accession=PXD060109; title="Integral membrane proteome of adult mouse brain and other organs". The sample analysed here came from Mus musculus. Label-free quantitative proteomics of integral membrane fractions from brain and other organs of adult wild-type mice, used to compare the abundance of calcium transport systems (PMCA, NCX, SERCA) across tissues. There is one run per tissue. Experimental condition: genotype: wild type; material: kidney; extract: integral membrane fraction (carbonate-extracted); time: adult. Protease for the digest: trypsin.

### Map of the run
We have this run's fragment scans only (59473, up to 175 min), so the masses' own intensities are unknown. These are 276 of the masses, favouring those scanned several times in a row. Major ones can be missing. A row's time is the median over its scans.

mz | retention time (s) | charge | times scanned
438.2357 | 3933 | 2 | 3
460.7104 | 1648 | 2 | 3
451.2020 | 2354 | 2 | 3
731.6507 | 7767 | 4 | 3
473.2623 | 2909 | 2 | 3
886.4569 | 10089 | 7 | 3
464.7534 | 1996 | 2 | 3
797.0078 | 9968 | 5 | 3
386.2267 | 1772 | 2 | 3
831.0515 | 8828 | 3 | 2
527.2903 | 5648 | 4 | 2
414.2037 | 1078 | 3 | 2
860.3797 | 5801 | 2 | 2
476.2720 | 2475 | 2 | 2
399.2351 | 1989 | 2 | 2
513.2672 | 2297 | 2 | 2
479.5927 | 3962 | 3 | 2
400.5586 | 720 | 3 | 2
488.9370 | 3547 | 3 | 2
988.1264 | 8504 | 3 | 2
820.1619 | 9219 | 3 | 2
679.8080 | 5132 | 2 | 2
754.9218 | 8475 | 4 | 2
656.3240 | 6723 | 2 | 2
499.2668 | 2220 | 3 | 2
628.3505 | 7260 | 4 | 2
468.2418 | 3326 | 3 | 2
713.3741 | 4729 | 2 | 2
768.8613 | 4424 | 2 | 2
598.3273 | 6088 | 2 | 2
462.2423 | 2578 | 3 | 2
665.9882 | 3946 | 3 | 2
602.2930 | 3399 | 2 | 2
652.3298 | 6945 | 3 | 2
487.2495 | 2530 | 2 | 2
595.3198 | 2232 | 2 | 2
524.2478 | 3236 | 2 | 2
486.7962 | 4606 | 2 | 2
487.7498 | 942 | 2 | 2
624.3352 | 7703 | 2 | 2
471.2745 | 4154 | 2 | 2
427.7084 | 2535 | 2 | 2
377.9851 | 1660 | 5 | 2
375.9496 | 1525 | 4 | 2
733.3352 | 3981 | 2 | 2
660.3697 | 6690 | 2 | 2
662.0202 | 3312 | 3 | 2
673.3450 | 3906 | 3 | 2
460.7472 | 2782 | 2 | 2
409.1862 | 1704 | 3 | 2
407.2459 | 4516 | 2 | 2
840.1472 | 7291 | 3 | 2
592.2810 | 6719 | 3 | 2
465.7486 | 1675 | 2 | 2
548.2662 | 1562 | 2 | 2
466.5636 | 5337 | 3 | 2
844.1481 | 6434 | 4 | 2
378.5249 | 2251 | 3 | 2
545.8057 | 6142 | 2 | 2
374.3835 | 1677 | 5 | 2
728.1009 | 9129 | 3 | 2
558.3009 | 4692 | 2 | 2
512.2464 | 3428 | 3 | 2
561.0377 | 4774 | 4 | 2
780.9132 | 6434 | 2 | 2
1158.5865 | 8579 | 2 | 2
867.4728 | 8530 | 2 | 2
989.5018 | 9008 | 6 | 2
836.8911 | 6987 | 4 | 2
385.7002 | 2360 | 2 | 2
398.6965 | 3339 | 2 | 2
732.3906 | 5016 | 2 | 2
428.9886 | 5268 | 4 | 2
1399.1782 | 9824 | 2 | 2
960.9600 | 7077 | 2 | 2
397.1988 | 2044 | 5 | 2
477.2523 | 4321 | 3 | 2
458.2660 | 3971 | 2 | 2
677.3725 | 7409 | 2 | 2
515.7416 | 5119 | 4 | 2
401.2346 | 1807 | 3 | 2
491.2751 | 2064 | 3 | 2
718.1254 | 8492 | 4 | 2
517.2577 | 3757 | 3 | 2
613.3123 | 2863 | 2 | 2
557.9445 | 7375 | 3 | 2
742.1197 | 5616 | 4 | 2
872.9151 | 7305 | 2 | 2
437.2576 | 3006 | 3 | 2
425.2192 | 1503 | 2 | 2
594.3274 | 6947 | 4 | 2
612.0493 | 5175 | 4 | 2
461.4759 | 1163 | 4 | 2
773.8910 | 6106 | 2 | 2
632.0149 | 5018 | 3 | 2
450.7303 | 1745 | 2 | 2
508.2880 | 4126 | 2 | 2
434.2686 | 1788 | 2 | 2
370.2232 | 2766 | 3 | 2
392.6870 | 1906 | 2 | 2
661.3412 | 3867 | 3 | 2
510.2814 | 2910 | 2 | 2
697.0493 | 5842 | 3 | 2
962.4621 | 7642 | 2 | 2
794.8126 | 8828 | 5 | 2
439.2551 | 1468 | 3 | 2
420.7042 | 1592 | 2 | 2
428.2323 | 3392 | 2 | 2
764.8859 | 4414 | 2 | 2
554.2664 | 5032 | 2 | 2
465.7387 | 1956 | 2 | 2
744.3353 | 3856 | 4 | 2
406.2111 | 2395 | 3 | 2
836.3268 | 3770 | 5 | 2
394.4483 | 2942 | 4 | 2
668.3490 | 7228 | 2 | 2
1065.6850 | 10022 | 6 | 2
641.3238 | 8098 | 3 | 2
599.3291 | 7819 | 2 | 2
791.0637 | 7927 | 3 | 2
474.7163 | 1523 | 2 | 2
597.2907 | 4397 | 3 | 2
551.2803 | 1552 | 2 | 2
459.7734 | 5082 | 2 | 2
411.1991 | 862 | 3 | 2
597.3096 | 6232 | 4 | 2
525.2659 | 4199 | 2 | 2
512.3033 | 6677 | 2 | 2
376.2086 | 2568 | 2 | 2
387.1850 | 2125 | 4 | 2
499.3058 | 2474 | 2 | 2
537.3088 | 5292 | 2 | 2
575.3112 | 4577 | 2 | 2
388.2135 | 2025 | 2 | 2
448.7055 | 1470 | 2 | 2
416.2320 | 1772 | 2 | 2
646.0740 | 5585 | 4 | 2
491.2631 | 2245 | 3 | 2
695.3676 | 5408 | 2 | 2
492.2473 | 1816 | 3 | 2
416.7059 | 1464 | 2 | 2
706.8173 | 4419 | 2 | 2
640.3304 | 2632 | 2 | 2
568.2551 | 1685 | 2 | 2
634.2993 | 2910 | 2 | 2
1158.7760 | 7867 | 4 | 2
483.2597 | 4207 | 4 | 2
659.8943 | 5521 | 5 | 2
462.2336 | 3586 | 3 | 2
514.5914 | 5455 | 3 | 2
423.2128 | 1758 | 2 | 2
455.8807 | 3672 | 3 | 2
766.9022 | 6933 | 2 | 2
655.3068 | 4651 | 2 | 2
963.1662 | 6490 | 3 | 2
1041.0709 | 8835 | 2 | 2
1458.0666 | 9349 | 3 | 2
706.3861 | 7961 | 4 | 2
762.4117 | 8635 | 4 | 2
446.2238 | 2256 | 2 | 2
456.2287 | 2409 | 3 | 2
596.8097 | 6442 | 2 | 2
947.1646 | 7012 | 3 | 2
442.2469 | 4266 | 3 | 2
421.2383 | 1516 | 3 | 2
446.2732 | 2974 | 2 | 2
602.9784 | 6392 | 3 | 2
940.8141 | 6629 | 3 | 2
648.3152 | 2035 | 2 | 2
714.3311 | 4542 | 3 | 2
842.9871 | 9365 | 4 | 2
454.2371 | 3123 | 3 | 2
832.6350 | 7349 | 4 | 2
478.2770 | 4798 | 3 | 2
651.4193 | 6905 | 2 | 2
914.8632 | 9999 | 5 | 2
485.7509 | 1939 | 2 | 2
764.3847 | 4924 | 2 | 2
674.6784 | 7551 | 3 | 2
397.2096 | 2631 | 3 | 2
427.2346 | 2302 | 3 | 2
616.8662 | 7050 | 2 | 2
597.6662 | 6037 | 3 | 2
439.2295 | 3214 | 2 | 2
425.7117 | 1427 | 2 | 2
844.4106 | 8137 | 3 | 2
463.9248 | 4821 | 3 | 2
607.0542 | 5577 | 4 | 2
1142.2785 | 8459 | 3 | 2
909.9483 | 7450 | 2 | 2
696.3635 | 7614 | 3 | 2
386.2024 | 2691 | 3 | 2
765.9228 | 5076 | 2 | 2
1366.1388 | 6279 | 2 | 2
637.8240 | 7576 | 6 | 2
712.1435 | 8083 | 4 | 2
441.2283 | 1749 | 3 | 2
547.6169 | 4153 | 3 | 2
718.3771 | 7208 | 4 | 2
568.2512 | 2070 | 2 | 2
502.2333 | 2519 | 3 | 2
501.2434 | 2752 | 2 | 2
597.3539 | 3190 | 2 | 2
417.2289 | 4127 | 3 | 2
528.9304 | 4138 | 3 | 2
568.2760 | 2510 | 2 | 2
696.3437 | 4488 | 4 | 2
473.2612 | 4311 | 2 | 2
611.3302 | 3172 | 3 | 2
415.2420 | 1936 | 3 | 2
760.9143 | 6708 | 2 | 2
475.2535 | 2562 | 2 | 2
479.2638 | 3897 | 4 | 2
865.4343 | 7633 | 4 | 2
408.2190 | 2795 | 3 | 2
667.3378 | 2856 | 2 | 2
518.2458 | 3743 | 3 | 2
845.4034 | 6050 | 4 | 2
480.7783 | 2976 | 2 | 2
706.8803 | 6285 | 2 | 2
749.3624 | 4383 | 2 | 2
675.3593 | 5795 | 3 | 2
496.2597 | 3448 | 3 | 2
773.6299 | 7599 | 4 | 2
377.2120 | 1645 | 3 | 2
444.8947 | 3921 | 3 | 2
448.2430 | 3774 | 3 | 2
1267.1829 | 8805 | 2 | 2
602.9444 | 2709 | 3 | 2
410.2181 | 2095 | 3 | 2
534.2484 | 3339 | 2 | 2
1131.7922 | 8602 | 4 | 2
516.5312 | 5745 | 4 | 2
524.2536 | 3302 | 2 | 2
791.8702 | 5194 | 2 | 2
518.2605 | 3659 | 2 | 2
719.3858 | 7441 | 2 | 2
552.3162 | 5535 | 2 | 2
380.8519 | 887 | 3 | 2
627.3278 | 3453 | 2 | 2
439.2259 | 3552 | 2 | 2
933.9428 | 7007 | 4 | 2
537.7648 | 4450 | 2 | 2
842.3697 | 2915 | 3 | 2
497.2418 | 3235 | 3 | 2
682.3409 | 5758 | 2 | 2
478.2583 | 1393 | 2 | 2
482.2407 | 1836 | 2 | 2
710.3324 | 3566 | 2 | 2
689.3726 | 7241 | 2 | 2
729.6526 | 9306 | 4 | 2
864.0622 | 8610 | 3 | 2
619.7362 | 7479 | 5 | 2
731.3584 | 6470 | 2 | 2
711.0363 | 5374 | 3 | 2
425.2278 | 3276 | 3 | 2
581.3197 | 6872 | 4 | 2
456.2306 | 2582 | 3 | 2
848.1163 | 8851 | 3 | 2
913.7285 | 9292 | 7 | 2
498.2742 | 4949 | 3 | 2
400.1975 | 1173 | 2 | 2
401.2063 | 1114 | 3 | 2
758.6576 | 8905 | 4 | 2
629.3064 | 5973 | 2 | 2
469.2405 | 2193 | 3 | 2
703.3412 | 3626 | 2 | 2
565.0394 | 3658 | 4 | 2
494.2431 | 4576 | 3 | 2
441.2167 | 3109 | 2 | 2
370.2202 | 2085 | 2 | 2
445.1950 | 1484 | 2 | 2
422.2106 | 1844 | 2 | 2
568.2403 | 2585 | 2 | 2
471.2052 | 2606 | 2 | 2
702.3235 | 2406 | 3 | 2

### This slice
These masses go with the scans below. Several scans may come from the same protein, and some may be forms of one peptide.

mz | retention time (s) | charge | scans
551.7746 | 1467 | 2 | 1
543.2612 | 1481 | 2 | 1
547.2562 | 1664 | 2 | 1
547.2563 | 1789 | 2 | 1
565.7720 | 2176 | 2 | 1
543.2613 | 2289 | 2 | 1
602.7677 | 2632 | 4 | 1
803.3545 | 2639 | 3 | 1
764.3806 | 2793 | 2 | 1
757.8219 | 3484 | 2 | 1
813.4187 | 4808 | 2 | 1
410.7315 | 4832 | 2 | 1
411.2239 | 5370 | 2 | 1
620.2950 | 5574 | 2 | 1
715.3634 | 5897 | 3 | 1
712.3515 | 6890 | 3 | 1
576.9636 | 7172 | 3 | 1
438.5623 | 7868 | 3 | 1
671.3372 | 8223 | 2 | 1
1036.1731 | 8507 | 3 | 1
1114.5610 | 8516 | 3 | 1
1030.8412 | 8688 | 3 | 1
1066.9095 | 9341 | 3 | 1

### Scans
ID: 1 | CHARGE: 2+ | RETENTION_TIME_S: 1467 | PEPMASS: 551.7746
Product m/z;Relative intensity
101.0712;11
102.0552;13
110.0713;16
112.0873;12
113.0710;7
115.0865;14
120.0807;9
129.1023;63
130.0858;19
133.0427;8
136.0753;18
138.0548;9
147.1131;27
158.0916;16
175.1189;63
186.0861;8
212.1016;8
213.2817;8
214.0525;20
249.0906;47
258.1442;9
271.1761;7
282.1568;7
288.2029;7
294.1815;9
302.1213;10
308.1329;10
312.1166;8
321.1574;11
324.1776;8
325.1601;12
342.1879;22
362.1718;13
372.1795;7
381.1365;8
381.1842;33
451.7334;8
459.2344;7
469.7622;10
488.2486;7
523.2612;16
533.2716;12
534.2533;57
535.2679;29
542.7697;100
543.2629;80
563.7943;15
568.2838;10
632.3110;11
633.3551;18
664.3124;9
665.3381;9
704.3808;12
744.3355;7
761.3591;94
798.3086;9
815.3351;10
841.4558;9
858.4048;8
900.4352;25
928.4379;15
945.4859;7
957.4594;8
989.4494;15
Identified fragments: y_1 = 175.1189; y_2 = 288.2029; y_4 = 535.2679; y_5 = 664.3124; y_6 = 761.3591; y_6^2 = 381.1842; y_7^2 = 459.2344; b_2 = 186.0861; b_3 = 342.1879; b_5 = 568.2838; b_8 = 928.4379; y_2-NH3 = 271.1761; y_6-NH3 = 744.3355; y_6-H2O^2 = 372.1795; y_7-NH3 = 900.4352; y_8-NH3 = 957.4594; b_3-H2O = 324.1776; b_3-NH3 = 325.1601; a_1 = 101.0712; a_2 = 158.0916; precursor-H2O^2 = 542.7697; precursor-NH3^2 = 543.2629; imm E = 102.0552; imm R-NH3 = 112.0873; imm C(cam) = 133.0427
Match: QGRPESC[+57.0215]LR [99%]

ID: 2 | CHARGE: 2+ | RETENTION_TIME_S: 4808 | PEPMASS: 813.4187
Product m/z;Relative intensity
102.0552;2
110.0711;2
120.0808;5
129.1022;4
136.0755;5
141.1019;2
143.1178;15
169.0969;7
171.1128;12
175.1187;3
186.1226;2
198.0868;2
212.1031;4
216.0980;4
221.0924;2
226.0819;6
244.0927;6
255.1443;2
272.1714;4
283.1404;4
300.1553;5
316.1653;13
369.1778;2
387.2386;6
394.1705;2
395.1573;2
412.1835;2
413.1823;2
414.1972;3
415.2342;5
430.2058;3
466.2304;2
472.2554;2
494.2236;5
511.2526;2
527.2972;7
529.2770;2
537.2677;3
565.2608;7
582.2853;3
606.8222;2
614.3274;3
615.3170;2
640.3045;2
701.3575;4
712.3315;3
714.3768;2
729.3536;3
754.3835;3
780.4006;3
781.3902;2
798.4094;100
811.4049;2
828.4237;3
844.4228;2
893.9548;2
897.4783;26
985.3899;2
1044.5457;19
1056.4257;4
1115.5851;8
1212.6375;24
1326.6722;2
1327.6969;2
Identified fragments: y_1 = 175.1187; y_2 = 272.1714; y_5 = 527.2972; y_6 = 614.3274; y_7 = 701.3575; y_8 = 798.4094; y_9 = 897.4783; y_10 = 1044.5457; y_11 = 1115.5851; y_12 = 1212.6375; y_12^2 = 606.8222; y_13 = 1326.6722; b_2 = 171.1128; b_3 = 300.1553; b_4 = 414.1972; b_5 = 511.2526; b_6 = 582.2853; b_7 = 729.3536; b_8 = 828.4237; y_2-NH3 = 255.1443; y_8-H2O = 780.4006; y_8-NH3 = 781.3902; b_5-NH3 = 494.2236; b_6-NH3 = 565.2608; b_7-NH3 = 712.3315; b_8-NH3 = 811.4049; a_2 = 143.1178; PA-CO internal = 141.1019; PA internal = 169.0969; NP internal = 212.1031; EN-CO internal = 216.0980; EN-H2O internal = 226.0819; EN internal = 244.0927; NPA internal = 283.1404; PAF internal = 316.1653; PSSP internal = 369.1778; ENPA internal = 412.1835; PAFV internal = 415.2342; NPAF internal = 430.2058; imm E = 102.0552; imm F = 120.0808
Match: GIENPAFVPSSPGTPR [99%]

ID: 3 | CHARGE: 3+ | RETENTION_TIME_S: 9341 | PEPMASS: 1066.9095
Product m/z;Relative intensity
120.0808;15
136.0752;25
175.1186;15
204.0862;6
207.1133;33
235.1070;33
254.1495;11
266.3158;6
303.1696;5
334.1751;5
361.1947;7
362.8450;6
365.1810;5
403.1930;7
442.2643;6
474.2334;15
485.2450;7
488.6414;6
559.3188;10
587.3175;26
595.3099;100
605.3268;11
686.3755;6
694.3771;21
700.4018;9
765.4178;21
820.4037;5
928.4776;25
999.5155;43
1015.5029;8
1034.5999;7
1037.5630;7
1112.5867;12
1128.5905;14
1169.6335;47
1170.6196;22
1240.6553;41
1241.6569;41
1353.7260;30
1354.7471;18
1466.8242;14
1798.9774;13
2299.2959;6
Identified fragments: y_1 = 175.1186; y_2 = 361.1947; y_4 = 595.3099; y_5 = 694.3771; y_6 = 765.4178; y_7 = 928.4776; y_8 = 999.5155; y_9 = 1112.5867; y_11 = 1240.6553; y_12 = 1353.7260; y_13 = 1466.8242; y_16 = 1798.9774; b_2 = 235.1070; b_3 = 334.1751; b_6 = 605.3268; b_10 = 1037.5630; b_5-H2O = 474.2334; b_6-H2O = 587.3175; b_7-H2O = 700.4018; a_2 = 207.1133; imm F = 120.0808; imm Y = 136.0752; y_11 isotope = 1241.6569
Match: AYVGTLIGYVYSLGQFLLAGIAYAVPHWR [99%]

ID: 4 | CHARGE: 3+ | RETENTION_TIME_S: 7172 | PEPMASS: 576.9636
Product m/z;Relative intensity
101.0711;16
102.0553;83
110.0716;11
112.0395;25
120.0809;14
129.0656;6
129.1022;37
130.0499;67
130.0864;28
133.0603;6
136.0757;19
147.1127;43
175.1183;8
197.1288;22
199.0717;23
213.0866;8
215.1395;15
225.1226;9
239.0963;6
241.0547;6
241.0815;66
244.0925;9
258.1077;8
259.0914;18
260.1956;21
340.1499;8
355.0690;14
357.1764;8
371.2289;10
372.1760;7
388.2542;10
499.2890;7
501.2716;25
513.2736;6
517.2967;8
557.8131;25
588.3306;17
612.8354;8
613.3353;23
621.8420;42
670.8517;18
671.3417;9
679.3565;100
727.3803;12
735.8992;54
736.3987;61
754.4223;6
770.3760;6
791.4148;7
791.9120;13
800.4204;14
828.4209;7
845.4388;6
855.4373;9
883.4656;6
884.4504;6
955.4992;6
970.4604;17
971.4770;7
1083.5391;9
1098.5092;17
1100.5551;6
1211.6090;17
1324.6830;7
Identified fragments: y_1 = 147.1127; y_2 = 260.1956; y_3 = 388.2542; y_4 = 517.2967; y_5 = 588.3306; y_7 = 845.4388; y_8^2 = 501.2716; y_9^2 = 557.8131; y_10^2 = 621.8420; y_11^2 = 679.3565; y_12^2 = 735.8992; y_13^2 = 800.4204; b_1 = 130.0499; b_2 = 259.0914; b_3 = 372.1760; b_7 = 884.4504; y_1-H2O = 129.1022; y_1-NH3 = 130.0864; y_3-NH3 = 371.2289; y_4-H2O = 499.2890; y_10-H2O^2 = 612.8354; y_10-NH3^2 = 613.3353; y_12-NH3^2 = 727.3803; y_13-H2O^2 = 791.4148; y_13-NH3^2 = 791.9120; b_2-H2O = 241.0815; a_1 = 102.0553; DQ internal = 244.0925; QE internal = 258.1077; LDQ internal = 357.1764; DQLR internal = 513.2736; imm Q = 101.0711; y_12^2 isotope = 736.3987
Match: [+42.0106]-SELDQLRQEAEQLK [99%]

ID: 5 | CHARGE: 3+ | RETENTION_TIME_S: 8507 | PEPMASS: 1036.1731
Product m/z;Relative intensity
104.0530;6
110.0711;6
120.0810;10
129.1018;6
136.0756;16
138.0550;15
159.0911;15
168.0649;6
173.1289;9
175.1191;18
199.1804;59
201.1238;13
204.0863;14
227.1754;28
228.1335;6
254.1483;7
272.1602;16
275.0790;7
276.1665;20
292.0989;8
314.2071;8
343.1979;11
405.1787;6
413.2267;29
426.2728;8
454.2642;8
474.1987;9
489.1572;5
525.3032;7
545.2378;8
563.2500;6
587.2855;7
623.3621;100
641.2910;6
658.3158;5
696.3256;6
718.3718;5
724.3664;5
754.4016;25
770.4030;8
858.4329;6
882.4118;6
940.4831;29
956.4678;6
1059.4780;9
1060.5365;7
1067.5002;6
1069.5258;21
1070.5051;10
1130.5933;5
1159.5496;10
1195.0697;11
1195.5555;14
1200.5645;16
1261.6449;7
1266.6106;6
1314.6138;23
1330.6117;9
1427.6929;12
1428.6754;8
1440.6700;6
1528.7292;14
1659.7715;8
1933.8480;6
Identified fragments: y_1 = 175.1191; y_2 = 276.1665; y_3 = 413.2267; y_5 = 623.3621; y_6 = 754.4016; y_7 = 940.4831; y_8 = 1069.5258; y_9 = 1200.5645; y_10 = 1314.6138; y_11 = 1427.6929; y_12 = 1528.7292; y_13 = 1659.7715; y_15 = 1933.8480; y_19^2 = 1159.5496; y_20^2 = 1195.0697; y_25^2 = 1440.6700; b_2 = 227.1754; b_3 = 314.2071; b_5-CH4SO = 454.2642; b_6-H2O = 587.2855; b_9-H2O = 858.4329; a_2 = 199.1804; LS-CO internal = 173.1289; LS internal = 201.1238; IN internal = 228.1335; SLA-H2O internal = 254.1483; SLA internal = 272.1602; NC[+57.0215] internal = 275.0790; ASIA internal = 343.1979; LSGM[+15.9949] internal = 405.1787; imm M = 104.0530; imm H = 110.0711; imm W = 159.0911
Match: LLSGM[+15.9949]SLASIAINC[+57.0215]MTLNMEWMPIHTR [99%]

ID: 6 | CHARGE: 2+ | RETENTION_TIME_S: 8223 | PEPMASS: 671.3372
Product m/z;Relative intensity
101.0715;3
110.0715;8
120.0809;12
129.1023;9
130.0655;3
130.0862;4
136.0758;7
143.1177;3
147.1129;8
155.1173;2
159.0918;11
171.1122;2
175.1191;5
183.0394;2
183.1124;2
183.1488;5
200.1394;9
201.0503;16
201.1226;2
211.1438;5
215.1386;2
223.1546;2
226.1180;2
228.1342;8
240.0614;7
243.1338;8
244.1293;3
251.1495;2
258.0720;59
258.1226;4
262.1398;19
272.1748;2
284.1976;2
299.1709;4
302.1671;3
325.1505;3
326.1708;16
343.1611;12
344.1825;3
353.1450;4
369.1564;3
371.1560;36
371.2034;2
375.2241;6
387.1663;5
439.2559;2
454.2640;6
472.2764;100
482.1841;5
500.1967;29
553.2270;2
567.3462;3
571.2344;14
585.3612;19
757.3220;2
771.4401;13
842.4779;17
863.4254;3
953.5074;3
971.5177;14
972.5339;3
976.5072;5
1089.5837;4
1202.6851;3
Identified fragments: y_1 = 147.1129; y_2 = 262.1398; y_3 = 375.2241; y_4 = 472.2764; y_5 = 585.3612; y_6 = 771.4401; y_7 = 842.4779; y_8 = 971.5177; b_2 = 201.0503; b_3 = 258.0720; b_4 = 371.1560; b_5 = 500.1967; b_6 = 571.2344; b_7 = 757.3220; y_1-H2O = 129.1023; y_1-NH3 = 130.0862; y_2-H2O = 244.1293; y_4-H2O = 454.2640; y_5-H2O = 567.3462; y_8-H2O = 953.5074; b_2-H2O = 183.0394; b_3-H2O = 240.0614; b_4-H2O = 353.1450; b_5-H2O = 482.1841; b_6-H2O = 553.2270; a_4 = 343.1611; GL-CO internal = 143.1177; GL internal = 171.1122; LP-CO internal = 183.1488; LP internal = 211.1438; LE-CO internal = 215.1386; GGL internal = 228.1342; LE internal = 243.1338; AW internal = 258.1226; PLD internal = 326.1708; EAW-H2O internal = 369.1564; EAW internal = 387.1663; LPLD internal = 439.2559; imm W = 159.0918
Match: [+27.9949]-DGGLEAWLPLDK [90%]

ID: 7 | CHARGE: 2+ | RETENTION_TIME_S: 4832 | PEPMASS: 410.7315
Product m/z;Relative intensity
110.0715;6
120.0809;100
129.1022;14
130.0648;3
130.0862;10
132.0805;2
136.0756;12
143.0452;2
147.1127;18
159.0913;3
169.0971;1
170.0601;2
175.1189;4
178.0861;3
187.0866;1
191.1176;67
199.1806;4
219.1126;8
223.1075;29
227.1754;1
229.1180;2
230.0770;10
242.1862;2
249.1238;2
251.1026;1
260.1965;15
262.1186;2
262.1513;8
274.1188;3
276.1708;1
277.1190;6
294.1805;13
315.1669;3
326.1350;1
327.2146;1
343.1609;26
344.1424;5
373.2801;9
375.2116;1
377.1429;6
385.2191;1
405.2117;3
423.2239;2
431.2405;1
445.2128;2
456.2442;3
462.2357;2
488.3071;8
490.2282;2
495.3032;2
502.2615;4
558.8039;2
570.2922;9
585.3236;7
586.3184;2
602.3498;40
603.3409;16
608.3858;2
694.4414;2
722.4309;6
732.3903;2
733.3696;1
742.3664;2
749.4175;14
Identified fragments: y_1 = 147.1127; y_2 = 260.1965; y_3 = 373.2801; y_4 = 488.3071; y_5 = 602.3498; y_6 = 749.4175; y_6^2 = 375.2116; b_2 = 219.1126; y_1-H2O = 129.1022; y_1-NH3 = 130.0862; y_2-H2O = 242.1862; y_5-NH3 = 585.3236; y_6-NH3 = 732.3903; a_2 = 191.1176; LL-CO internal = 199.1806; LL internal = 227.1754; DL internal = 229.1180; ND internal = 230.0770; FN internal = 262.1186; NDL internal = 343.1609; FND internal = 377.1429; NDLL internal = 456.2442; FNDL internal = 490.2282; imm F = 120.0809
Match: AFNDLLK [99%]

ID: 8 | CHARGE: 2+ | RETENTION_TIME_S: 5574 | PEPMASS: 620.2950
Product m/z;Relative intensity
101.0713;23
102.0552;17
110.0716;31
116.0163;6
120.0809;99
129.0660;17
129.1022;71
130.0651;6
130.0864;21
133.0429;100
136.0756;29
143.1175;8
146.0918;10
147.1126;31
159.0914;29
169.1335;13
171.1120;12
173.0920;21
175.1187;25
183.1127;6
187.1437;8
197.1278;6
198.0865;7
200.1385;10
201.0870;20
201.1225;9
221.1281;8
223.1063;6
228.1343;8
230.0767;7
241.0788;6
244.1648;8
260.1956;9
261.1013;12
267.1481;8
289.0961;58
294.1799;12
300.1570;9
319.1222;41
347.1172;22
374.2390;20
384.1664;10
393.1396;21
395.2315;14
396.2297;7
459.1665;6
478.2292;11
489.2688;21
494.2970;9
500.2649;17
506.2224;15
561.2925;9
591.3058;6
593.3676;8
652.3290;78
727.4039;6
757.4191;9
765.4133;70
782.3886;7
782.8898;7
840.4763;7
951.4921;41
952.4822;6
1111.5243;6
Identified fragments: y_1 = 147.1126; y_2 = 260.1956; y_3 = 374.2390; y_4 = 489.2688; y_5 = 652.3290; y_6 = 765.4133; y_7 = 951.4921; y_8 = 1111.5243; b_2 = 129.0660; b_3 = 289.0961; y_1-H2O = 129.1022; y_1-NH3 = 130.0864; a_2 = 101.0713; a_3 = 261.1013; YDN internal = 393.1396; IYDN internal = 506.2224; imm C(cam) = 133.0429; imm Y = 136.0756; imm W = 159.0914
Match: GAC[+57.0215]WIYDNIK [99%]

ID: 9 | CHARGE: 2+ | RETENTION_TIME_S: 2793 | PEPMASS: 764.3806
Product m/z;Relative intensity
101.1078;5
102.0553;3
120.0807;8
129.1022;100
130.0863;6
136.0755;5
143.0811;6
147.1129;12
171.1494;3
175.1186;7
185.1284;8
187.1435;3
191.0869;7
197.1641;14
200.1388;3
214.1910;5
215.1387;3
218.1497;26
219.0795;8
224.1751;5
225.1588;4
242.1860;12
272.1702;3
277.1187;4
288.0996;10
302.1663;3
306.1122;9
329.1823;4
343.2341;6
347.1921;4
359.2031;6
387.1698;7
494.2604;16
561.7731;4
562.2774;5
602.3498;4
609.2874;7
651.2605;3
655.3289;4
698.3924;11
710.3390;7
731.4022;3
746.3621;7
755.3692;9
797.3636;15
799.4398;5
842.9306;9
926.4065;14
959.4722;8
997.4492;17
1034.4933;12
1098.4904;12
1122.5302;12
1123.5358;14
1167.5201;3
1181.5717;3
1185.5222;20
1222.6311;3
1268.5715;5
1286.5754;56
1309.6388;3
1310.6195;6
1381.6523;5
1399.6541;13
Identified fragments: y_1 = 147.1129; y_2 = 218.1497; y_3 = 347.1921; y_4 = 494.2604; y_5 = 609.2874; y_6 = 710.3390; y_7 = 797.3636; y_8 = 926.4065; y_9 = 997.4492; y_10 = 1098.4904; y_11 = 1185.5222; y_12 = 1286.5754; y_13 = 1399.6541; b_2 = 242.1860; b_3 = 343.2341; b_6 = 602.3498; b_7 = 731.4022; b_10 = 1034.4933; b_11 = 1181.5717; b_12 = 1310.6195; b_13 = 1381.6523; y_1-H2O = 129.1022; y_1-NH3 = 130.0863; y_2-H2O = 200.1388; y_3-H2O = 329.1823; y_11-H2O = 1167.5201; y_12-H2O = 1268.5715; b_2-H2O = 224.1751; b_2-NH3 = 225.1588; a_1 = 101.1078; a_2 = 214.1910; precursor-H2O^2 = 755.3692; IT-CO internal = 187.1435; IT internal = 215.1387; FE internal = 277.1187; imm E = 102.0553; imm F = 120.0807
Match: KITSTAESTDFEAK [99%]
Likely interfering peptide: SMSVYC[+57.0215]TPNKPSR [z=2] - y_1 = 175.1186; b_2 = 219.0795; b_3 = 306.1122; y_3 = 359.2031; y_6 = 698.3924; y_7 = 799.4398; y_8 = 959.4722; y_9 = 1122.5302

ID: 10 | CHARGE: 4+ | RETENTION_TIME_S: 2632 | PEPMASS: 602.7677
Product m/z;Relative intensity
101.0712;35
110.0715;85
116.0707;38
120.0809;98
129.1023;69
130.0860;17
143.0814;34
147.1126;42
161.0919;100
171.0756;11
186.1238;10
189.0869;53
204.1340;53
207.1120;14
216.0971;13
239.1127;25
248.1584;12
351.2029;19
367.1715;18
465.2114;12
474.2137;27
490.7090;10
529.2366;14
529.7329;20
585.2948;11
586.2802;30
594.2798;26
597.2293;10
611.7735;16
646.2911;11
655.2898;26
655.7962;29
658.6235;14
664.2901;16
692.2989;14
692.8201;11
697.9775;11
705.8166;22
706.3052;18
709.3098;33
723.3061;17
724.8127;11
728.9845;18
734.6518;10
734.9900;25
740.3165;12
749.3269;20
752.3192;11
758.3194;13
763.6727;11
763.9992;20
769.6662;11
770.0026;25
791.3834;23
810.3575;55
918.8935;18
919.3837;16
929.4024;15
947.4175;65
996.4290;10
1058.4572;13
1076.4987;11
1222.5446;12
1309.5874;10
Identified fragments: y_1 = 147.1126; y_2 = 204.1340; y_3 = 351.2029; y_5 = 594.2798; y_6 = 709.3098; y_7 = 810.3575; y_8 = 947.4175; y_8^2 = 474.2137; y_10 = 1222.5446; y_10^2 = 611.7735; y_11 = 1309.5874; y_11^2 = 655.2898; y_12^2 = 705.8166; y_13^2 = 749.3269; y_17^3 = 664.2901; y_18^3 = 697.9775; y_20^3 = 769.6662; b_2 = 189.0869; y_1-H2O = 129.1023; y_1-NH3 = 130.0860; y_2-H2O = 186.1238; y_6-NH3 = 692.2989; y_8-H2O = 929.4024; y_8-H2O^2 = 465.2114; y_9-NH3 = 1058.4572; y_9-H2O^2 = 529.2366; y_9-NH3^2 = 529.7329; y_11-H2O^2 = 646.2911; y_13-H2O^2 = 740.3165; y_16-NH3^2 = 918.8935; b_2-H2O = 171.0756; b_9-H2O^2 = 490.7090; a_2 = 161.0919; SQ internal = 216.0971; TH internal = 239.1127; QTH internal = 367.1715; imm Q = 101.0712; imm H = 110.0715; imm F = 120.0809; y_11^2 isotope = 655.7962; y_20^3 isotope = 770.0026
Match: TSQTHQNNSTSFQHTDENFGK [99%]

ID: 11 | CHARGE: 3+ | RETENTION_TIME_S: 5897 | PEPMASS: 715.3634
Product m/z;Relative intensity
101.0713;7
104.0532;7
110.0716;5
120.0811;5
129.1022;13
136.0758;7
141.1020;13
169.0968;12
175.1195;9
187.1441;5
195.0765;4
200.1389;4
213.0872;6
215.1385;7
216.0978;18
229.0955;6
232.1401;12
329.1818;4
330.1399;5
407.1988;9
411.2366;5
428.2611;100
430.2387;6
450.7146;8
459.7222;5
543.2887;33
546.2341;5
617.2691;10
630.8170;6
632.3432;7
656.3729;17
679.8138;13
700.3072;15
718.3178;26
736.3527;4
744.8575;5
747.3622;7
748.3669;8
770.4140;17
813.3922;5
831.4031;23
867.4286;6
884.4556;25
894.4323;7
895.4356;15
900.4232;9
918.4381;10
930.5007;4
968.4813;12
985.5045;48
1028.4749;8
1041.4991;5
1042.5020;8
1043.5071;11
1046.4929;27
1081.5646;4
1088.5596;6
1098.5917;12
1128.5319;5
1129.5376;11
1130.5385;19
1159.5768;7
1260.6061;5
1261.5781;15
Identified fragments: y_1 = 175.1195; y_2 = 232.1401; y_4 = 428.2611; y_5 = 543.2887; y_6 = 656.3729; y_7 = 770.4140; y_8 = 884.4556; y_9 = 985.5045; y_10 = 1098.5917; b_2 = 200.1389; b_5 = 546.2341; b_6 = 617.2691; b_7 = 718.3178; b_8 = 831.4031; b_9 = 918.4381; b_9^2 = 459.7222; b_10 = 1046.4929; b_11 = 1159.5768; b_12^2 = 630.8170; b_14^2 = 744.8575; y_4-NH3 = 411.2366; y_8-NH3 = 867.4286; y_9-NH3 = 968.4813; y_10-NH3 = 1081.5646; b_7-H2O = 700.3072; b_8-H2O = 813.3922; b_8-H2O^2 = 407.1988; b_9-H2O = 900.4232; b_9-H2O^2 = 450.7146; b_10-H2O = 1028.4749; b_14-NH3^2 = 736.3527; TL-CO internal = 187.1441; DP internal = 213.0872; TL internal = 215.1385; SQ internal = 216.0978; LSQ internal = 329.1818; TNN internal = 330.1399; imm Q = 101.0713
Match: KAC[+57.0215]ADATLSQITNNIDPVGR [99%]
Likely interfering peptide: APMSFFDTTPTGR [z=2] - b_2 = 169.0968; y_4 = 430.2387; y_7 = 747.3622; y_8 = 894.4323; y_9 = 1041.4991; y_10 = 1128.5319

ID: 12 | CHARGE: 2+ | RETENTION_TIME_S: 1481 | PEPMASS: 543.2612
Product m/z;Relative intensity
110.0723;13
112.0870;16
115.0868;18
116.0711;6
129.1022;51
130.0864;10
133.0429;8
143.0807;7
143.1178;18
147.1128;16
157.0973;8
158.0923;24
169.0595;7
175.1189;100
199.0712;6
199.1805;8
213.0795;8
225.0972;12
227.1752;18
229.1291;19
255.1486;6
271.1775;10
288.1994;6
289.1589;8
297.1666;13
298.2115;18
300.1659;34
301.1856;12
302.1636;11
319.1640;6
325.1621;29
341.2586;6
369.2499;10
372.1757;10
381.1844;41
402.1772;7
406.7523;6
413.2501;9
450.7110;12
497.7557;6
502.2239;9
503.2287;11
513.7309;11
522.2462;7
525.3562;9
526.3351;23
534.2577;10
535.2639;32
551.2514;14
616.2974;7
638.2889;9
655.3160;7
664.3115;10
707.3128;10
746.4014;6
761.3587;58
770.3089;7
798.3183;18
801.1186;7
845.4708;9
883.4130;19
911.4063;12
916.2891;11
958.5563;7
Relative to scan 1, this peptide measures about 17.03 Da lighter. The peaks in common include that scan's y_1, y_2, y_4, y_5, y_6 and y_6^2. Shifted by that mass: scan 1's b_2 to 169.0595, b_3 to 325.1621, b_5 to 551.2514, b_8 to 911.4063.
Identified fragments: y_1 = 175.1189; y_2 = 288.1994; y_4 = 535.2639; y_5 = 664.3115; y_6 = 761.3587; y_6^2 = 381.1844; b_2 = 169.0595; b_3 = 325.1621; b_5 = 551.2514; b_6 = 638.2889; b_7 = 798.3183; b_8 = 911.4063; y_1-NH3 = 158.0923; y_2-NH3 = 271.1775; y_6-H2O^2 = 372.1757; a_3 = 297.1666; a_8 = 883.4130; precursor-H2O^2 = 534.2577; imm R-NH3 = 112.0870; imm C(cam) = 133.0429
Match: [-17.0265]-QGRPESC[+57.0215]LR [99%]

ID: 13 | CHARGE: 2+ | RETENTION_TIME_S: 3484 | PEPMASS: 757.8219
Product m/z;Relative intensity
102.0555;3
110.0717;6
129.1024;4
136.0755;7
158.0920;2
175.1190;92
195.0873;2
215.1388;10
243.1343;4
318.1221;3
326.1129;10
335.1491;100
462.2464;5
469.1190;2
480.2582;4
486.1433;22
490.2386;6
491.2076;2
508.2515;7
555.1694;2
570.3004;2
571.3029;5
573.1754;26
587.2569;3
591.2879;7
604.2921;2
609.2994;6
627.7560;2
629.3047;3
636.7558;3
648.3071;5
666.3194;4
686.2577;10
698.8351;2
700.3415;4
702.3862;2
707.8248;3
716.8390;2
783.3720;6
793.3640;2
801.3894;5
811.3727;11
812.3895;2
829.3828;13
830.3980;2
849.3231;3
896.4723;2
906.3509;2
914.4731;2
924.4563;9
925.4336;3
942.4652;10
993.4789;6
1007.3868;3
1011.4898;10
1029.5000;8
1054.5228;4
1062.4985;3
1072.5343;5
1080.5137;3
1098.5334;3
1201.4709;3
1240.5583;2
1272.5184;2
Identified fragments: y_1 = 175.1190; y_2 = 335.1491; y_3 = 486.1433; y_4 = 573.1754; y_5 = 686.2577; y_6 = 849.3231; y_7 = 906.3509; y_8 = 1007.3868; y_10 = 1201.4709; y_11 = 1272.5184; y_11^2 = 636.7558; b_2 = 243.1343; b_5 = 508.2515; b_6 = 609.2994; b_7 = 666.3194; b_8 = 829.3828; b_9 = 942.4652; b_10 = 1029.5000; y_1-NH3 = 158.0920; y_2-NH3 = 318.1221; y_3-NH3 = 469.1190; y_4-H2O = 555.1694; y_11-H2O^2 = 627.7560; b_5-H2O = 490.2386; b_6-H2O = 591.2879; b_7-H2O = 648.3071; b_8-H2O = 811.3727; b_9-H2O = 924.4563; b_10-H2O = 1011.4898; a_1 = 102.0555; a_2 = 215.1388; a_5 = 480.2582; a_8 = 801.3894; a_9 = 914.4731; GH internal = 195.0873; imm H = 110.0717; imm Y = 136.0755
Match: ELAGHTGYLSC[+47.9847]C[+57.0215]R [90%]

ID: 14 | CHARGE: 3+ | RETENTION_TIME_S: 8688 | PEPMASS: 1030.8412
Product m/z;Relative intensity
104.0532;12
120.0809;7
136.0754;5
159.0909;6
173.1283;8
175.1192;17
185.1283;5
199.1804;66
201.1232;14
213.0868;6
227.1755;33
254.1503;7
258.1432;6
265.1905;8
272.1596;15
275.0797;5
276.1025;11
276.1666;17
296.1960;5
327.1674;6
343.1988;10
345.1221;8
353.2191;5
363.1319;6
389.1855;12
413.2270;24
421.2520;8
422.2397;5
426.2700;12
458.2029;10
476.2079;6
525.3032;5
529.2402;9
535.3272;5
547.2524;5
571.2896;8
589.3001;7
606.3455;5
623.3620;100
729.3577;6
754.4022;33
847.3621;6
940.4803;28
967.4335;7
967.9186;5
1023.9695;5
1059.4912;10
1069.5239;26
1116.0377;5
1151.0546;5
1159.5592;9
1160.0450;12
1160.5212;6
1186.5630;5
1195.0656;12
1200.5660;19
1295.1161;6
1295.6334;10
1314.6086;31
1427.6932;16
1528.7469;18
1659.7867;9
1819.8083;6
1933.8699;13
Relative to scan 5, the neutral mass is about 16.00 Da lighter. Recurring here: that scan's y_9, y_10, y_11, y_12, y_13, y_15, y_19^2 and y_20^2.
Identified fragments: y_1 = 175.1192; y_2 = 276.1666; y_3 = 413.2270; y_5 = 623.3620; y_6 = 754.4022; y_7 = 940.4803; y_8 = 1069.5239; y_9 = 1200.5660; y_10 = 1314.6086; y_11 = 1427.6932; y_12 = 1528.7469; y_13 = 1659.7867; y_14 = 1819.8083; y_15 = 1933.8699; y_15^2 = 967.4335; y_16^2 = 1023.9695; y_17^2 = 1059.4912; y_18^2 = 1116.0377; y_19^2 = 1159.5592; y_20^2 = 1195.0656; y_22^2 = 1295.1161; b_2 = 227.1755; b_6 = 589.3001; y_5-NH3 = 606.3455; y_20-NH3^2 = 1186.5630; b_3-H2O = 296.1960; b_4-H2O = 353.2191; b_6-H2O = 571.2896; a_2 = 199.1804; LS-CO internal = 173.1283; LA internal = 185.1283; LS internal = 201.1232; SLA-H2O internal = 254.1503; LSG internal = 258.1432; SLA internal = 272.1596; NC[+57.0215] internal = 275.0797; SGM internal = 276.1025; ASIA internal = 343.1988; SGMS internal = 363.1319; LSGM internal = 389.1855; imm M = 104.0532; imm W = 159.0909
Match: LLSGMSLASIAINC[+57.0215]MTLNMEWMPIHTR [99%]

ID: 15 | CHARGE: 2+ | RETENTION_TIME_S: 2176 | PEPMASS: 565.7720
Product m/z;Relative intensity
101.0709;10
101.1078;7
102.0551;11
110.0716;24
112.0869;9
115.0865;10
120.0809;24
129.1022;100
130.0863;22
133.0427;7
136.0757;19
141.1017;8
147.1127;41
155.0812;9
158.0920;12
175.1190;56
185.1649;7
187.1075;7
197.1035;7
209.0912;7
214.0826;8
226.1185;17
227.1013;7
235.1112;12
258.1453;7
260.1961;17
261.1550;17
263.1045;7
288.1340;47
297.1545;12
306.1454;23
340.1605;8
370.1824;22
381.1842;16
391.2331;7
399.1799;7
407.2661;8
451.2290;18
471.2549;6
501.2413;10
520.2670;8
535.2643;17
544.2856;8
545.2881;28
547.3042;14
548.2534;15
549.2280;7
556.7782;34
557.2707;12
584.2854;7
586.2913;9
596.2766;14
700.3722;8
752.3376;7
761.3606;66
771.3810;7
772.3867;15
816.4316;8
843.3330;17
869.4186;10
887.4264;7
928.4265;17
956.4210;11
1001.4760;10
Compared with scan 1, the neutral mass is about 27.99 Da heavier. Shared peaks include scan 1's y_1, y_4, y_6 and y_6^2. Moved by the same mass: that scan's b_2 to 214.0826, b_3 to 370.1824, b_5 to 596.2766, b_8 to 956.4210.
Identified fragments: y_1 = 175.1190; y_4 = 535.2643; y_6 = 761.3606; y_6^2 = 381.1842; b_2 = 214.0826; b_3 = 370.1824; b_5 = 596.2766; b_7 = 843.3330; b_8 = 956.4210; y_1-NH3 = 158.0920; a_8 = 928.4265; imm Q = 101.0709; imm E = 102.0551; imm R-NH3 = 112.0869; imm C(cam) = 133.0427
Match: [+27.9949]-QGRPESC[+57.0215]LR [90%]

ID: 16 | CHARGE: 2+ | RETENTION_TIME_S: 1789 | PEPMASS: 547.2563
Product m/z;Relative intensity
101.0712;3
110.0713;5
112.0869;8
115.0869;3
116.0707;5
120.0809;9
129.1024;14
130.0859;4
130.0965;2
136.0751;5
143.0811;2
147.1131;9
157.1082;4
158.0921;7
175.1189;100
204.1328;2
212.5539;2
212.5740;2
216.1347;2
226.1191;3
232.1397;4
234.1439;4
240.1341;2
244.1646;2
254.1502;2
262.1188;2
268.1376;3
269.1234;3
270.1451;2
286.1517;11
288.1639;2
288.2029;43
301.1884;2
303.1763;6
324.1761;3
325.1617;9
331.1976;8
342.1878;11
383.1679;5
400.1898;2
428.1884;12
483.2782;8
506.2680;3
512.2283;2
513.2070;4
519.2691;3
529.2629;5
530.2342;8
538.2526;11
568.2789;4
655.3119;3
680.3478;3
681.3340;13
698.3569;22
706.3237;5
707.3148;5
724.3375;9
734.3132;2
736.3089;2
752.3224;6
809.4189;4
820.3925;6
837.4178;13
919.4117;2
Relative to scan 1, the neutral mass is about 9.04 Da lighter. Shared peaks include scan 1's b_3, b_5, y_1 and y_2. Shifted by that mass: scan 1's y_6 to 752.3224.
Identified fragments: y_1 = 175.1189; y_2 = 288.2029; y_6 = 752.3224; b_3 = 342.1878; b_5 = 568.2789; b_6 = 655.3119; y_1-H2O = 157.1082; y_6-H2O = 734.3132; b_3-H2O = 324.1761; b_3-NH3 = 325.1617; a_1 = 101.0712; a_2 = 158.0921; precursor-H2O^2 = 538.2526; imm R-NH3 = 112.0869
Match: QGRPESC[+47.9847]LR [90%]

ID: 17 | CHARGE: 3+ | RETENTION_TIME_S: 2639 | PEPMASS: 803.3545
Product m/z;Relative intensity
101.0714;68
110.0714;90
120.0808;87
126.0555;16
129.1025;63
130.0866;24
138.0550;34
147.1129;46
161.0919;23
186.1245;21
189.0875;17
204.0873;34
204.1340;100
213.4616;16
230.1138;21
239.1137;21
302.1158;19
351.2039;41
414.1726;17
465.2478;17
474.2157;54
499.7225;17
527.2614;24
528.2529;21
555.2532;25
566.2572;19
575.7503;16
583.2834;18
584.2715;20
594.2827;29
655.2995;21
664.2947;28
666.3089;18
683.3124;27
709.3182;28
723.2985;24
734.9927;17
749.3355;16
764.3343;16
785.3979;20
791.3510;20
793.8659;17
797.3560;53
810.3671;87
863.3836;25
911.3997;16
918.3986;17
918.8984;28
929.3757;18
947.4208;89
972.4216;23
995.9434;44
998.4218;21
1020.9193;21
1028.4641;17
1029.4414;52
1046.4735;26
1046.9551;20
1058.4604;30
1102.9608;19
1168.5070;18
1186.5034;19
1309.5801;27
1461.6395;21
Same neutral mass as scan 10, in a different charge state and at about the same time. Shared peaks include that scan's y_5, y_6, y_7, y_8, y_8^2, y_11, y_11^2 and y_13^2.
Identified fragments: y_1 = 147.1129; y_2 = 204.1340; y_3 = 351.2039; y_4 = 465.2478; y_5 = 594.2827; y_6 = 709.3182; y_7 = 810.3671; y_8 = 947.4208; y_8^2 = 474.2157; y_11 = 1309.5801; y_11^2 = 655.2995; y_13^2 = 749.3355; y_15^2 = 863.3836; y_17^2 = 995.9434; y_18^2 = 1046.4735; b_2 = 189.0875; b_5 = 555.2532; b_6 = 683.3124; b_7 = 797.3560; b_8 = 911.3997; b_9 = 998.4218; b_9^2 = 499.7225; b_11 = 1186.5034; b_13 = 1461.6395; b_17^2 = 972.4216; b_18^2 = 1029.4414; b_19^2 = 1102.9608; y_1-H2O = 129.1025; y_1-NH3 = 130.0866; y_2-H2O = 186.1245; y_9-NH3 = 1058.4604; y_16-H2O^2 = 918.3986; y_16-NH3^2 = 918.8984; b_11-H2O = 1168.5070; b_14-NH3^2 = 791.3510; b_18-NH3^2 = 1020.9193; a_2 = 161.0919; a_5 = 527.2614; QT internal = 230.1138; TH internal = 239.1137; imm Q = 101.0714; imm H = 110.0714; imm F = 120.0808
Match: TSQTHQNNSTSFQHTDENFGK [99%]

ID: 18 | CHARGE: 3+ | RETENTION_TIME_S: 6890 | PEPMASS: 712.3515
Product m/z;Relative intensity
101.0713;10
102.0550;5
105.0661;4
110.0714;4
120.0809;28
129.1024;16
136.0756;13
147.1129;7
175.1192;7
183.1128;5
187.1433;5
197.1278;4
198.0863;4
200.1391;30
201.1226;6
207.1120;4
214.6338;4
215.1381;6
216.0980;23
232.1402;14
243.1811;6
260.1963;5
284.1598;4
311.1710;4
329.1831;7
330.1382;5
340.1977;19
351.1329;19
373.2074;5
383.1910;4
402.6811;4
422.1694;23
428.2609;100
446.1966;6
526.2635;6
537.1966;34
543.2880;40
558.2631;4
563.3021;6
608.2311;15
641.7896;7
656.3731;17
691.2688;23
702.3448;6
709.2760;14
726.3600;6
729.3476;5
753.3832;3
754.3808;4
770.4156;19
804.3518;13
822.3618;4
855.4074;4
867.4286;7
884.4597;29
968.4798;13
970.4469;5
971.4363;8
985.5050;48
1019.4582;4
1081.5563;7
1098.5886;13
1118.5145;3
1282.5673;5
Compared with scan 11, this peptide measures about 9.04 Da lighter. Shared peaks include scan 11's y_2, y_4, y_5, y_6, y_7, y_8, y_9 and y_10. Shifted by that mass: scan 11's b_5 to 537.1966, b_6 to 608.2311, b_7 to 709.2760, b_8 to 822.3618.
Identified fragments: y_1 = 175.1192; y_2 = 232.1402; y_4 = 428.2609; y_4^2 = 214.6338; y_5 = 543.2880; y_6 = 656.3731; y_7 = 770.4156; y_8 = 884.4597; y_9 = 985.5050; y_10 = 1098.5886; b_2 = 200.1391; b_3 = 351.1329; b_4 = 422.1694; b_5 = 537.1966; b_6 = 608.2311; b_7 = 709.2760; b_8 = 822.3618; y_5-NH3 = 526.2635; y_7-NH3 = 753.3832; y_8-NH3 = 867.4286; y_9-NH3 = 968.4798; y_10-NH3 = 1081.5563; b_2-NH3 = 183.1128; b_7-H2O = 691.2688; b_8-H2O = 804.3518; b_8-H2O^2 = 402.6811; b_9-H2O^2 = 446.1966; TL-CO internal = 187.1433; PV internal = 197.1278; SQ-H2O internal = 198.0863; LS internal = 201.1226; TL internal = 215.1381; SQ internal = 216.0980; LSQ-H2O internal = 311.1710; LSQ internal = 329.1831; TNN internal = 330.1382; ATLS internal = 373.2074; imm Q = 101.0713
Match: KAC[+47.9847]ADATLSQITNNIDPVGR [90%]

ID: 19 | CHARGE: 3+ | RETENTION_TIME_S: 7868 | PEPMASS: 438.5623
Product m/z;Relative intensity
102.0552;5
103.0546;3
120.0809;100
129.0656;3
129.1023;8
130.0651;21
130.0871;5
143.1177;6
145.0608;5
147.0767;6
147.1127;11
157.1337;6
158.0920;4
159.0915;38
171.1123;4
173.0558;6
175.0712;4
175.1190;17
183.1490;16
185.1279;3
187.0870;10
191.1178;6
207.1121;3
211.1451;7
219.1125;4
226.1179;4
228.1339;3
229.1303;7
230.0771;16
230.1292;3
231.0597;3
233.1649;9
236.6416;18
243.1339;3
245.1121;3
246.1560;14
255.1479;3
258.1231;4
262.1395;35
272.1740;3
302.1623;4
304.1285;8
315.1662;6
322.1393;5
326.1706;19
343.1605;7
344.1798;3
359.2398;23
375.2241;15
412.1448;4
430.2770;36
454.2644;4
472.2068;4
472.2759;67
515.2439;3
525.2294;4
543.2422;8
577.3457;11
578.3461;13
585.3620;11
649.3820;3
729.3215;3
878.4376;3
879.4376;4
Compared with scan 6, this peptide measures about 27.99 Da lighter. Shared peaks include that scan's y_1, y_2, y_3, y_4 and y_5. Shifted by that mass: that scan's b_2 to 173.0558, b_3 to 230.0771, b_4 to 343.1605, b_5 to 472.2068, b_6 to 543.2422.
Identified fragments: y_1 = 147.1127; y_2 = 262.1395; y_3 = 375.2241; y_4 = 472.2759; y_4^2 = 236.6416; y_5 = 585.3620; b_2 = 173.0558; b_3 = 230.0771; b_4 = 343.1605; b_5 = 472.2068; b_6 = 543.2422; b_7 = 729.3215; y_1-H2O = 129.1023; y_1-NH3 = 130.0871; y_2-NH3 = 245.1121; y_4-H2O = 454.2644; b_6-H2O = 525.2294; a_2 = 145.0608; a_4 = 315.1662; a_6 = 515.2439; GGL internal = 228.1339; PLD internal = 326.1706; imm E = 102.0552; imm W = 159.0915
Match: DGGLEAWLPLDK [99%]
Likely interfering peptide: SSFIDDAFALAR [z=3] - b_2 = 175.0712; y_1 = 175.1190; y_2 = 246.1560; b_3 = 322.1393; y_3 = 359.2398; y_4 = 430.2770; y_5 = 577.3457; y_8 = 878.4376

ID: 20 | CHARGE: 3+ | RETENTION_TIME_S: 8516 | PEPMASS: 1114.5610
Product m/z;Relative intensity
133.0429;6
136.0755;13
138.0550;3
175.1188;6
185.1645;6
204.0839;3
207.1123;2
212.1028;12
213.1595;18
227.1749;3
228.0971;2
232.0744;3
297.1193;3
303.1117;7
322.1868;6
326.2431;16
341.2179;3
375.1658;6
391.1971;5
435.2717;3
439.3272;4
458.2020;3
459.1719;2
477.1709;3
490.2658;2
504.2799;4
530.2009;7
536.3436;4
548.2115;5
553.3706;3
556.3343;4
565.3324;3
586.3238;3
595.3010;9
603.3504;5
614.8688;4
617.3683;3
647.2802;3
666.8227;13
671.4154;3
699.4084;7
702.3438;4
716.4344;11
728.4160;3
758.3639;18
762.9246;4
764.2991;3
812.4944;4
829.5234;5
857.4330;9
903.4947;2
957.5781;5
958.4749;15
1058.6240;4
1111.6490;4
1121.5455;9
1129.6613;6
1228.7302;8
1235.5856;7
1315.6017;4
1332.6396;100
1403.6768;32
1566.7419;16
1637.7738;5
Identified fragments: y_1 = 175.1188; y_2 = 322.1868; y_3 = 435.2717; y_4 = 595.3010; y_5 = 758.3639; y_6 = 857.4330; y_7 = 958.4749; y_8 = 1121.5455; y_9 = 1235.5856; y_10 = 1332.6396; y_10^2 = 666.8227; y_11 = 1403.6768; y_11^2 = 702.3438; y_12 = 1566.7419; y_13 = 1637.7738; b_2 = 213.1595; b_3 = 326.2431; b_4 = 439.3272; b_5 = 553.3706; b_6 = 716.4344; b_7 = 829.5234; b_8 = 957.5781; b_9 = 1058.6240; b_10 = 1129.6613; b_11 = 1228.7302; y_10-NH3 = 1315.6017; b_5-NH3 = 536.3436; b_6-NH3 = 699.4084; b_7-NH3 = 812.4944; b_10-H2O = 1111.6490; a_2 = 185.1645; PN internal = 212.1028; LI internal = 227.1749; C[+57.0215]A internal = 232.0744; C[+57.0215]AA internal = 303.1117; ILN internal = 341.2179; PNY internal = 375.1658; LNY internal = 391.1971; ILNY internal = 504.2799; imm C(cam) = 133.0429; imm Y = 136.0755
Match: VLILNYLQTAVSGTC[+57.0215]AAYAPNYTVYC[+57.0215]IFR [99%]

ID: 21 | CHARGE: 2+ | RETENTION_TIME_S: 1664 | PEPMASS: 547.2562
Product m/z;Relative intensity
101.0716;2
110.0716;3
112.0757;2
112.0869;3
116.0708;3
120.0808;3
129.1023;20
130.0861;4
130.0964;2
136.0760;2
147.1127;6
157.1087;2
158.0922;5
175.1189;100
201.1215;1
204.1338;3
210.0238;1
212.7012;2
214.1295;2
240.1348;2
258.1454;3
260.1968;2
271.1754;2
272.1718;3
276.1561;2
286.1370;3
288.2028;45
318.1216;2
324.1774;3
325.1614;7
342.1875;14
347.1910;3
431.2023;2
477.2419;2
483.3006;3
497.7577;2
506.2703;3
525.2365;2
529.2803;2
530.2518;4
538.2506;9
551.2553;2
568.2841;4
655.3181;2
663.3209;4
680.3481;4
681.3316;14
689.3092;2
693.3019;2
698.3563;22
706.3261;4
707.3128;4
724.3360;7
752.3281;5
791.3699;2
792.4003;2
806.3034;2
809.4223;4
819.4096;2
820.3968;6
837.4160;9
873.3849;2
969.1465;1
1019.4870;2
The same precursor as scan 16, but 2 min earlier. The peaks in common include scan 16's b_3, b_5, b_6, y_1, y_2 and y_6.
Identified fragments: y_1 = 175.1189; y_2 = 288.2028; y_6 = 752.3281; b_3 = 342.1875; b_5 = 568.2841; b_6 = 655.3181; b_7 = 806.3034; y_1-H2O = 157.1087; y_2-NH3 = 271.1754; b_3-H2O = 324.1774; b_3-NH3 = 325.1614; b_5-NH3 = 551.2553; a_1 = 101.0716; a_2 = 158.0922; precursor-H2O^2 = 538.2506; GR internal = 214.1295; imm R-NH3 = 112.0869
Match: QGRPESC[+47.9847]LR [90%]

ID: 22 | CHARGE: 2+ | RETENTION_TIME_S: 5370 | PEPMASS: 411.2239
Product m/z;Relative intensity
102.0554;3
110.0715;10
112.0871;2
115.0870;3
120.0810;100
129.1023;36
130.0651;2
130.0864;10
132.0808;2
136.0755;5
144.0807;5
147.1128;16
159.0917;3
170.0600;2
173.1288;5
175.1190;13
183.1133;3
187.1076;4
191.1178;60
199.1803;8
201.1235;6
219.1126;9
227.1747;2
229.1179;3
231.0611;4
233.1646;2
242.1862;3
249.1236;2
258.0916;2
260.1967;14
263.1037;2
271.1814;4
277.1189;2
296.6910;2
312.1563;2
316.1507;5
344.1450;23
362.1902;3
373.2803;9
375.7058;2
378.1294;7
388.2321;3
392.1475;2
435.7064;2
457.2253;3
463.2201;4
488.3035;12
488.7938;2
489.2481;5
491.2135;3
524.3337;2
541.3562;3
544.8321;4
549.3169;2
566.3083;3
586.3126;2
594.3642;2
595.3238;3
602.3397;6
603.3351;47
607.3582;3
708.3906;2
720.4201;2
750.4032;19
Compared with scan 7, the neutral mass is about 0.98 Da heavier. Recurring here: scan 7's b_2, y_1, y_2, y_3 and y_4. Shifted by that mass, divided by the ion's charge: scan 7's y_5 to 603.3351, y_6 to 750.4032, y_6^2 to 375.7058.
Identified fragments: y_1 = 147.1128; y_2 = 260.1967; y_3 = 373.2803; y_4 = 488.3035; y_5 = 603.3351; y_6 = 750.4032; y_6^2 = 375.7058; b_2 = 219.1126; y_1-H2O = 129.1023; y_1-NH3 = 130.0864; y_2-H2O = 242.1862; y_5-NH3 = 586.3126; a_2 = 191.1178; LL-CO internal = 199.1803; DL-CO internal = 201.1235; LL internal = 227.1747; DL internal = 229.1179; N[+0.9840]D internal = 231.0611; FN[+0.9840] internal = 263.1037; N[+0.9840]DL internal = 344.1450; FN[+0.9840]D internal = 378.1294; FN[+0.9840]DL internal = 491.2135; imm F = 120.0810
Match: AFN[+0.9840]DLLK [99%]

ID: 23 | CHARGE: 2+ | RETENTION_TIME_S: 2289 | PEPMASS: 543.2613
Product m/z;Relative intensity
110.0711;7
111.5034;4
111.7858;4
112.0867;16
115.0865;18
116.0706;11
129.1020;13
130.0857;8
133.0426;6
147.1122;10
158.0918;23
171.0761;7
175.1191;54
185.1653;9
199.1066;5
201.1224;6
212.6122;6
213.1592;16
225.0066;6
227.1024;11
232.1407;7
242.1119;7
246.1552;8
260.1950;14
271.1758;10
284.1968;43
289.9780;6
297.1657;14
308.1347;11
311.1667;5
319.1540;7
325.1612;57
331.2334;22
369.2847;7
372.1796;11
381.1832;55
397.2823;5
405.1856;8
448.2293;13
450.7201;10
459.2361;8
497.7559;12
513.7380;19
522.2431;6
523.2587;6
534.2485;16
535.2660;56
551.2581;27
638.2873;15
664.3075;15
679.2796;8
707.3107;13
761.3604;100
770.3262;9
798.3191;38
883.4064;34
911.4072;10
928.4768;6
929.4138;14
The same precursor as scan 12, but 13 min later. Shared peaks include that scan's b_6, b_7, b_8, y_1, y_4, y_5, y_6 and y_6^2.
Identified fragments: y_1 = 175.1191; y_3 = 448.2293; y_4 = 535.2660; y_5 = 664.3075; y_6 = 761.3604; y_6^2 = 381.1832; y_7^2 = 459.2361; b_3 = 325.1612; b_5 = 551.2581; b_6 = 638.2873; b_7 = 798.3191; b_8 = 911.4072; y_1-NH3 = 158.0918; y_2-NH3 = 271.1758; y_6-H2O^2 = 372.1796; y_7-NH3^2 = 450.7201; b_3-NH3 = 308.1347; b_4-NH3 = 405.1856; a_3 = 297.1657; a_5 = 523.2587; a_7 = 770.3262; a_8 = 883.4064; PE-CO internal = 199.1066; PE internal = 227.1024; imm R-NH3 = 112.0867; imm C(cam) = 133.0426
Match: [-17.0265]-QGRPESC[+57.0215]LR [99%]

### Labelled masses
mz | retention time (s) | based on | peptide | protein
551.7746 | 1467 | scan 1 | QGRPESC[+57.0215]LR | Slc22a6
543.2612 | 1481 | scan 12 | [-17.0265]-QGRPESC[+57.0215]LR | Slc22a6
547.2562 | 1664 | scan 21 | QGRPESC[+47.9847]LR | Slc22a6
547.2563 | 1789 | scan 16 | QGRPESC[+47.9847]LR | Slc22a6
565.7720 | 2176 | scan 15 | [+27.9949]-QGRPESC[+57.0215]LR | Slc22a6
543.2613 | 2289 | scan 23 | [-17.0265]-QGRPESC[+57.0215]LR | Slc22a6
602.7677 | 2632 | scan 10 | TSQTHQNNSTSFQHTDENFGK | Slco4c1
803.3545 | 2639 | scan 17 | TSQTHQNNSTSFQHTDENFGK | Slco4c1
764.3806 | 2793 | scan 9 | KITSTAESTDFEAK | Slco4c1
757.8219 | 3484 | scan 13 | ELAGHTGYLSC[+47.9847]C[+57.0215]R | Gnb1
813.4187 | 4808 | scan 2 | GIENPAFVPSSPGTPR | Slco4c1
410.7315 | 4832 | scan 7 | AFNDLLK | Slc22a6
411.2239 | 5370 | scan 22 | AFN[+0.9840]DLLK | Slc22a6
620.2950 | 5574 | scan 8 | GAC[+57.0215]WIYDNIK | Slco4c1
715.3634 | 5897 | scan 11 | KAC[+57.0215]ADATLSQITNNIDPVGR | Gnb1
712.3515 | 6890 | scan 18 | KAC[+47.9847]ADATLSQITNNIDPVGR | Gnb1
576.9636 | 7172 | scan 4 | [+42.0106]-SELDQLRQEAEQLK | Gnb1
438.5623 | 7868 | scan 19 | DGGLEAWLPLDK | Slc22a6
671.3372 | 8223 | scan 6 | [+27.9949]-DGGLEAWLPLDK | Slc22a6
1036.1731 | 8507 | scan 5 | LLSGM[+15.9949]SLASIAINC[+57.0215]MTLNMEWMPIHTR | Slc22a6
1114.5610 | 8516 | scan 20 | VLILNYLQTAVSGTC[+57.0215]AAYAPNYTVYC[+57.0215]IFR | Slc22a6
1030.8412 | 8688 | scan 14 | LLSGMSLASIAINC[+57.0215]MTLNMEWMPIHTR | Slc22a6
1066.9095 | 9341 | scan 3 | AYVGTLIGYVYSLGQFLLAGIAYAVPHWR | Slc22a6

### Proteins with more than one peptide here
- Scans 1, 3, 5, 6, 7, 12, 14, 15, 16, 19, 20, 21, 22 and 23: 6 peptides of Solute carrier family 22 member 6 (Slc22a6, Q8VC69). These scans cover residues 2-8, 60-80 and 158-242 of its 545 residues.
- Scans 2, 8, 9, 10 and 17: 4 peptides of Solute carrier organic anion transporter family member 4C1 (Slco4c1, Q8BGD4). These scans cover residues 6-21, 345-365, 551-564 and 652-661 of its 722 residues.
- Scans 4, 11, 13 and 18: 3 peptides of Guanine nucleotide-binding protein G(I)/G(S)/G(T) subunit beta-1 (Gnb1, P62874). These scans cover residues 2-15, 23-42 and 138-150 of its 340 residues.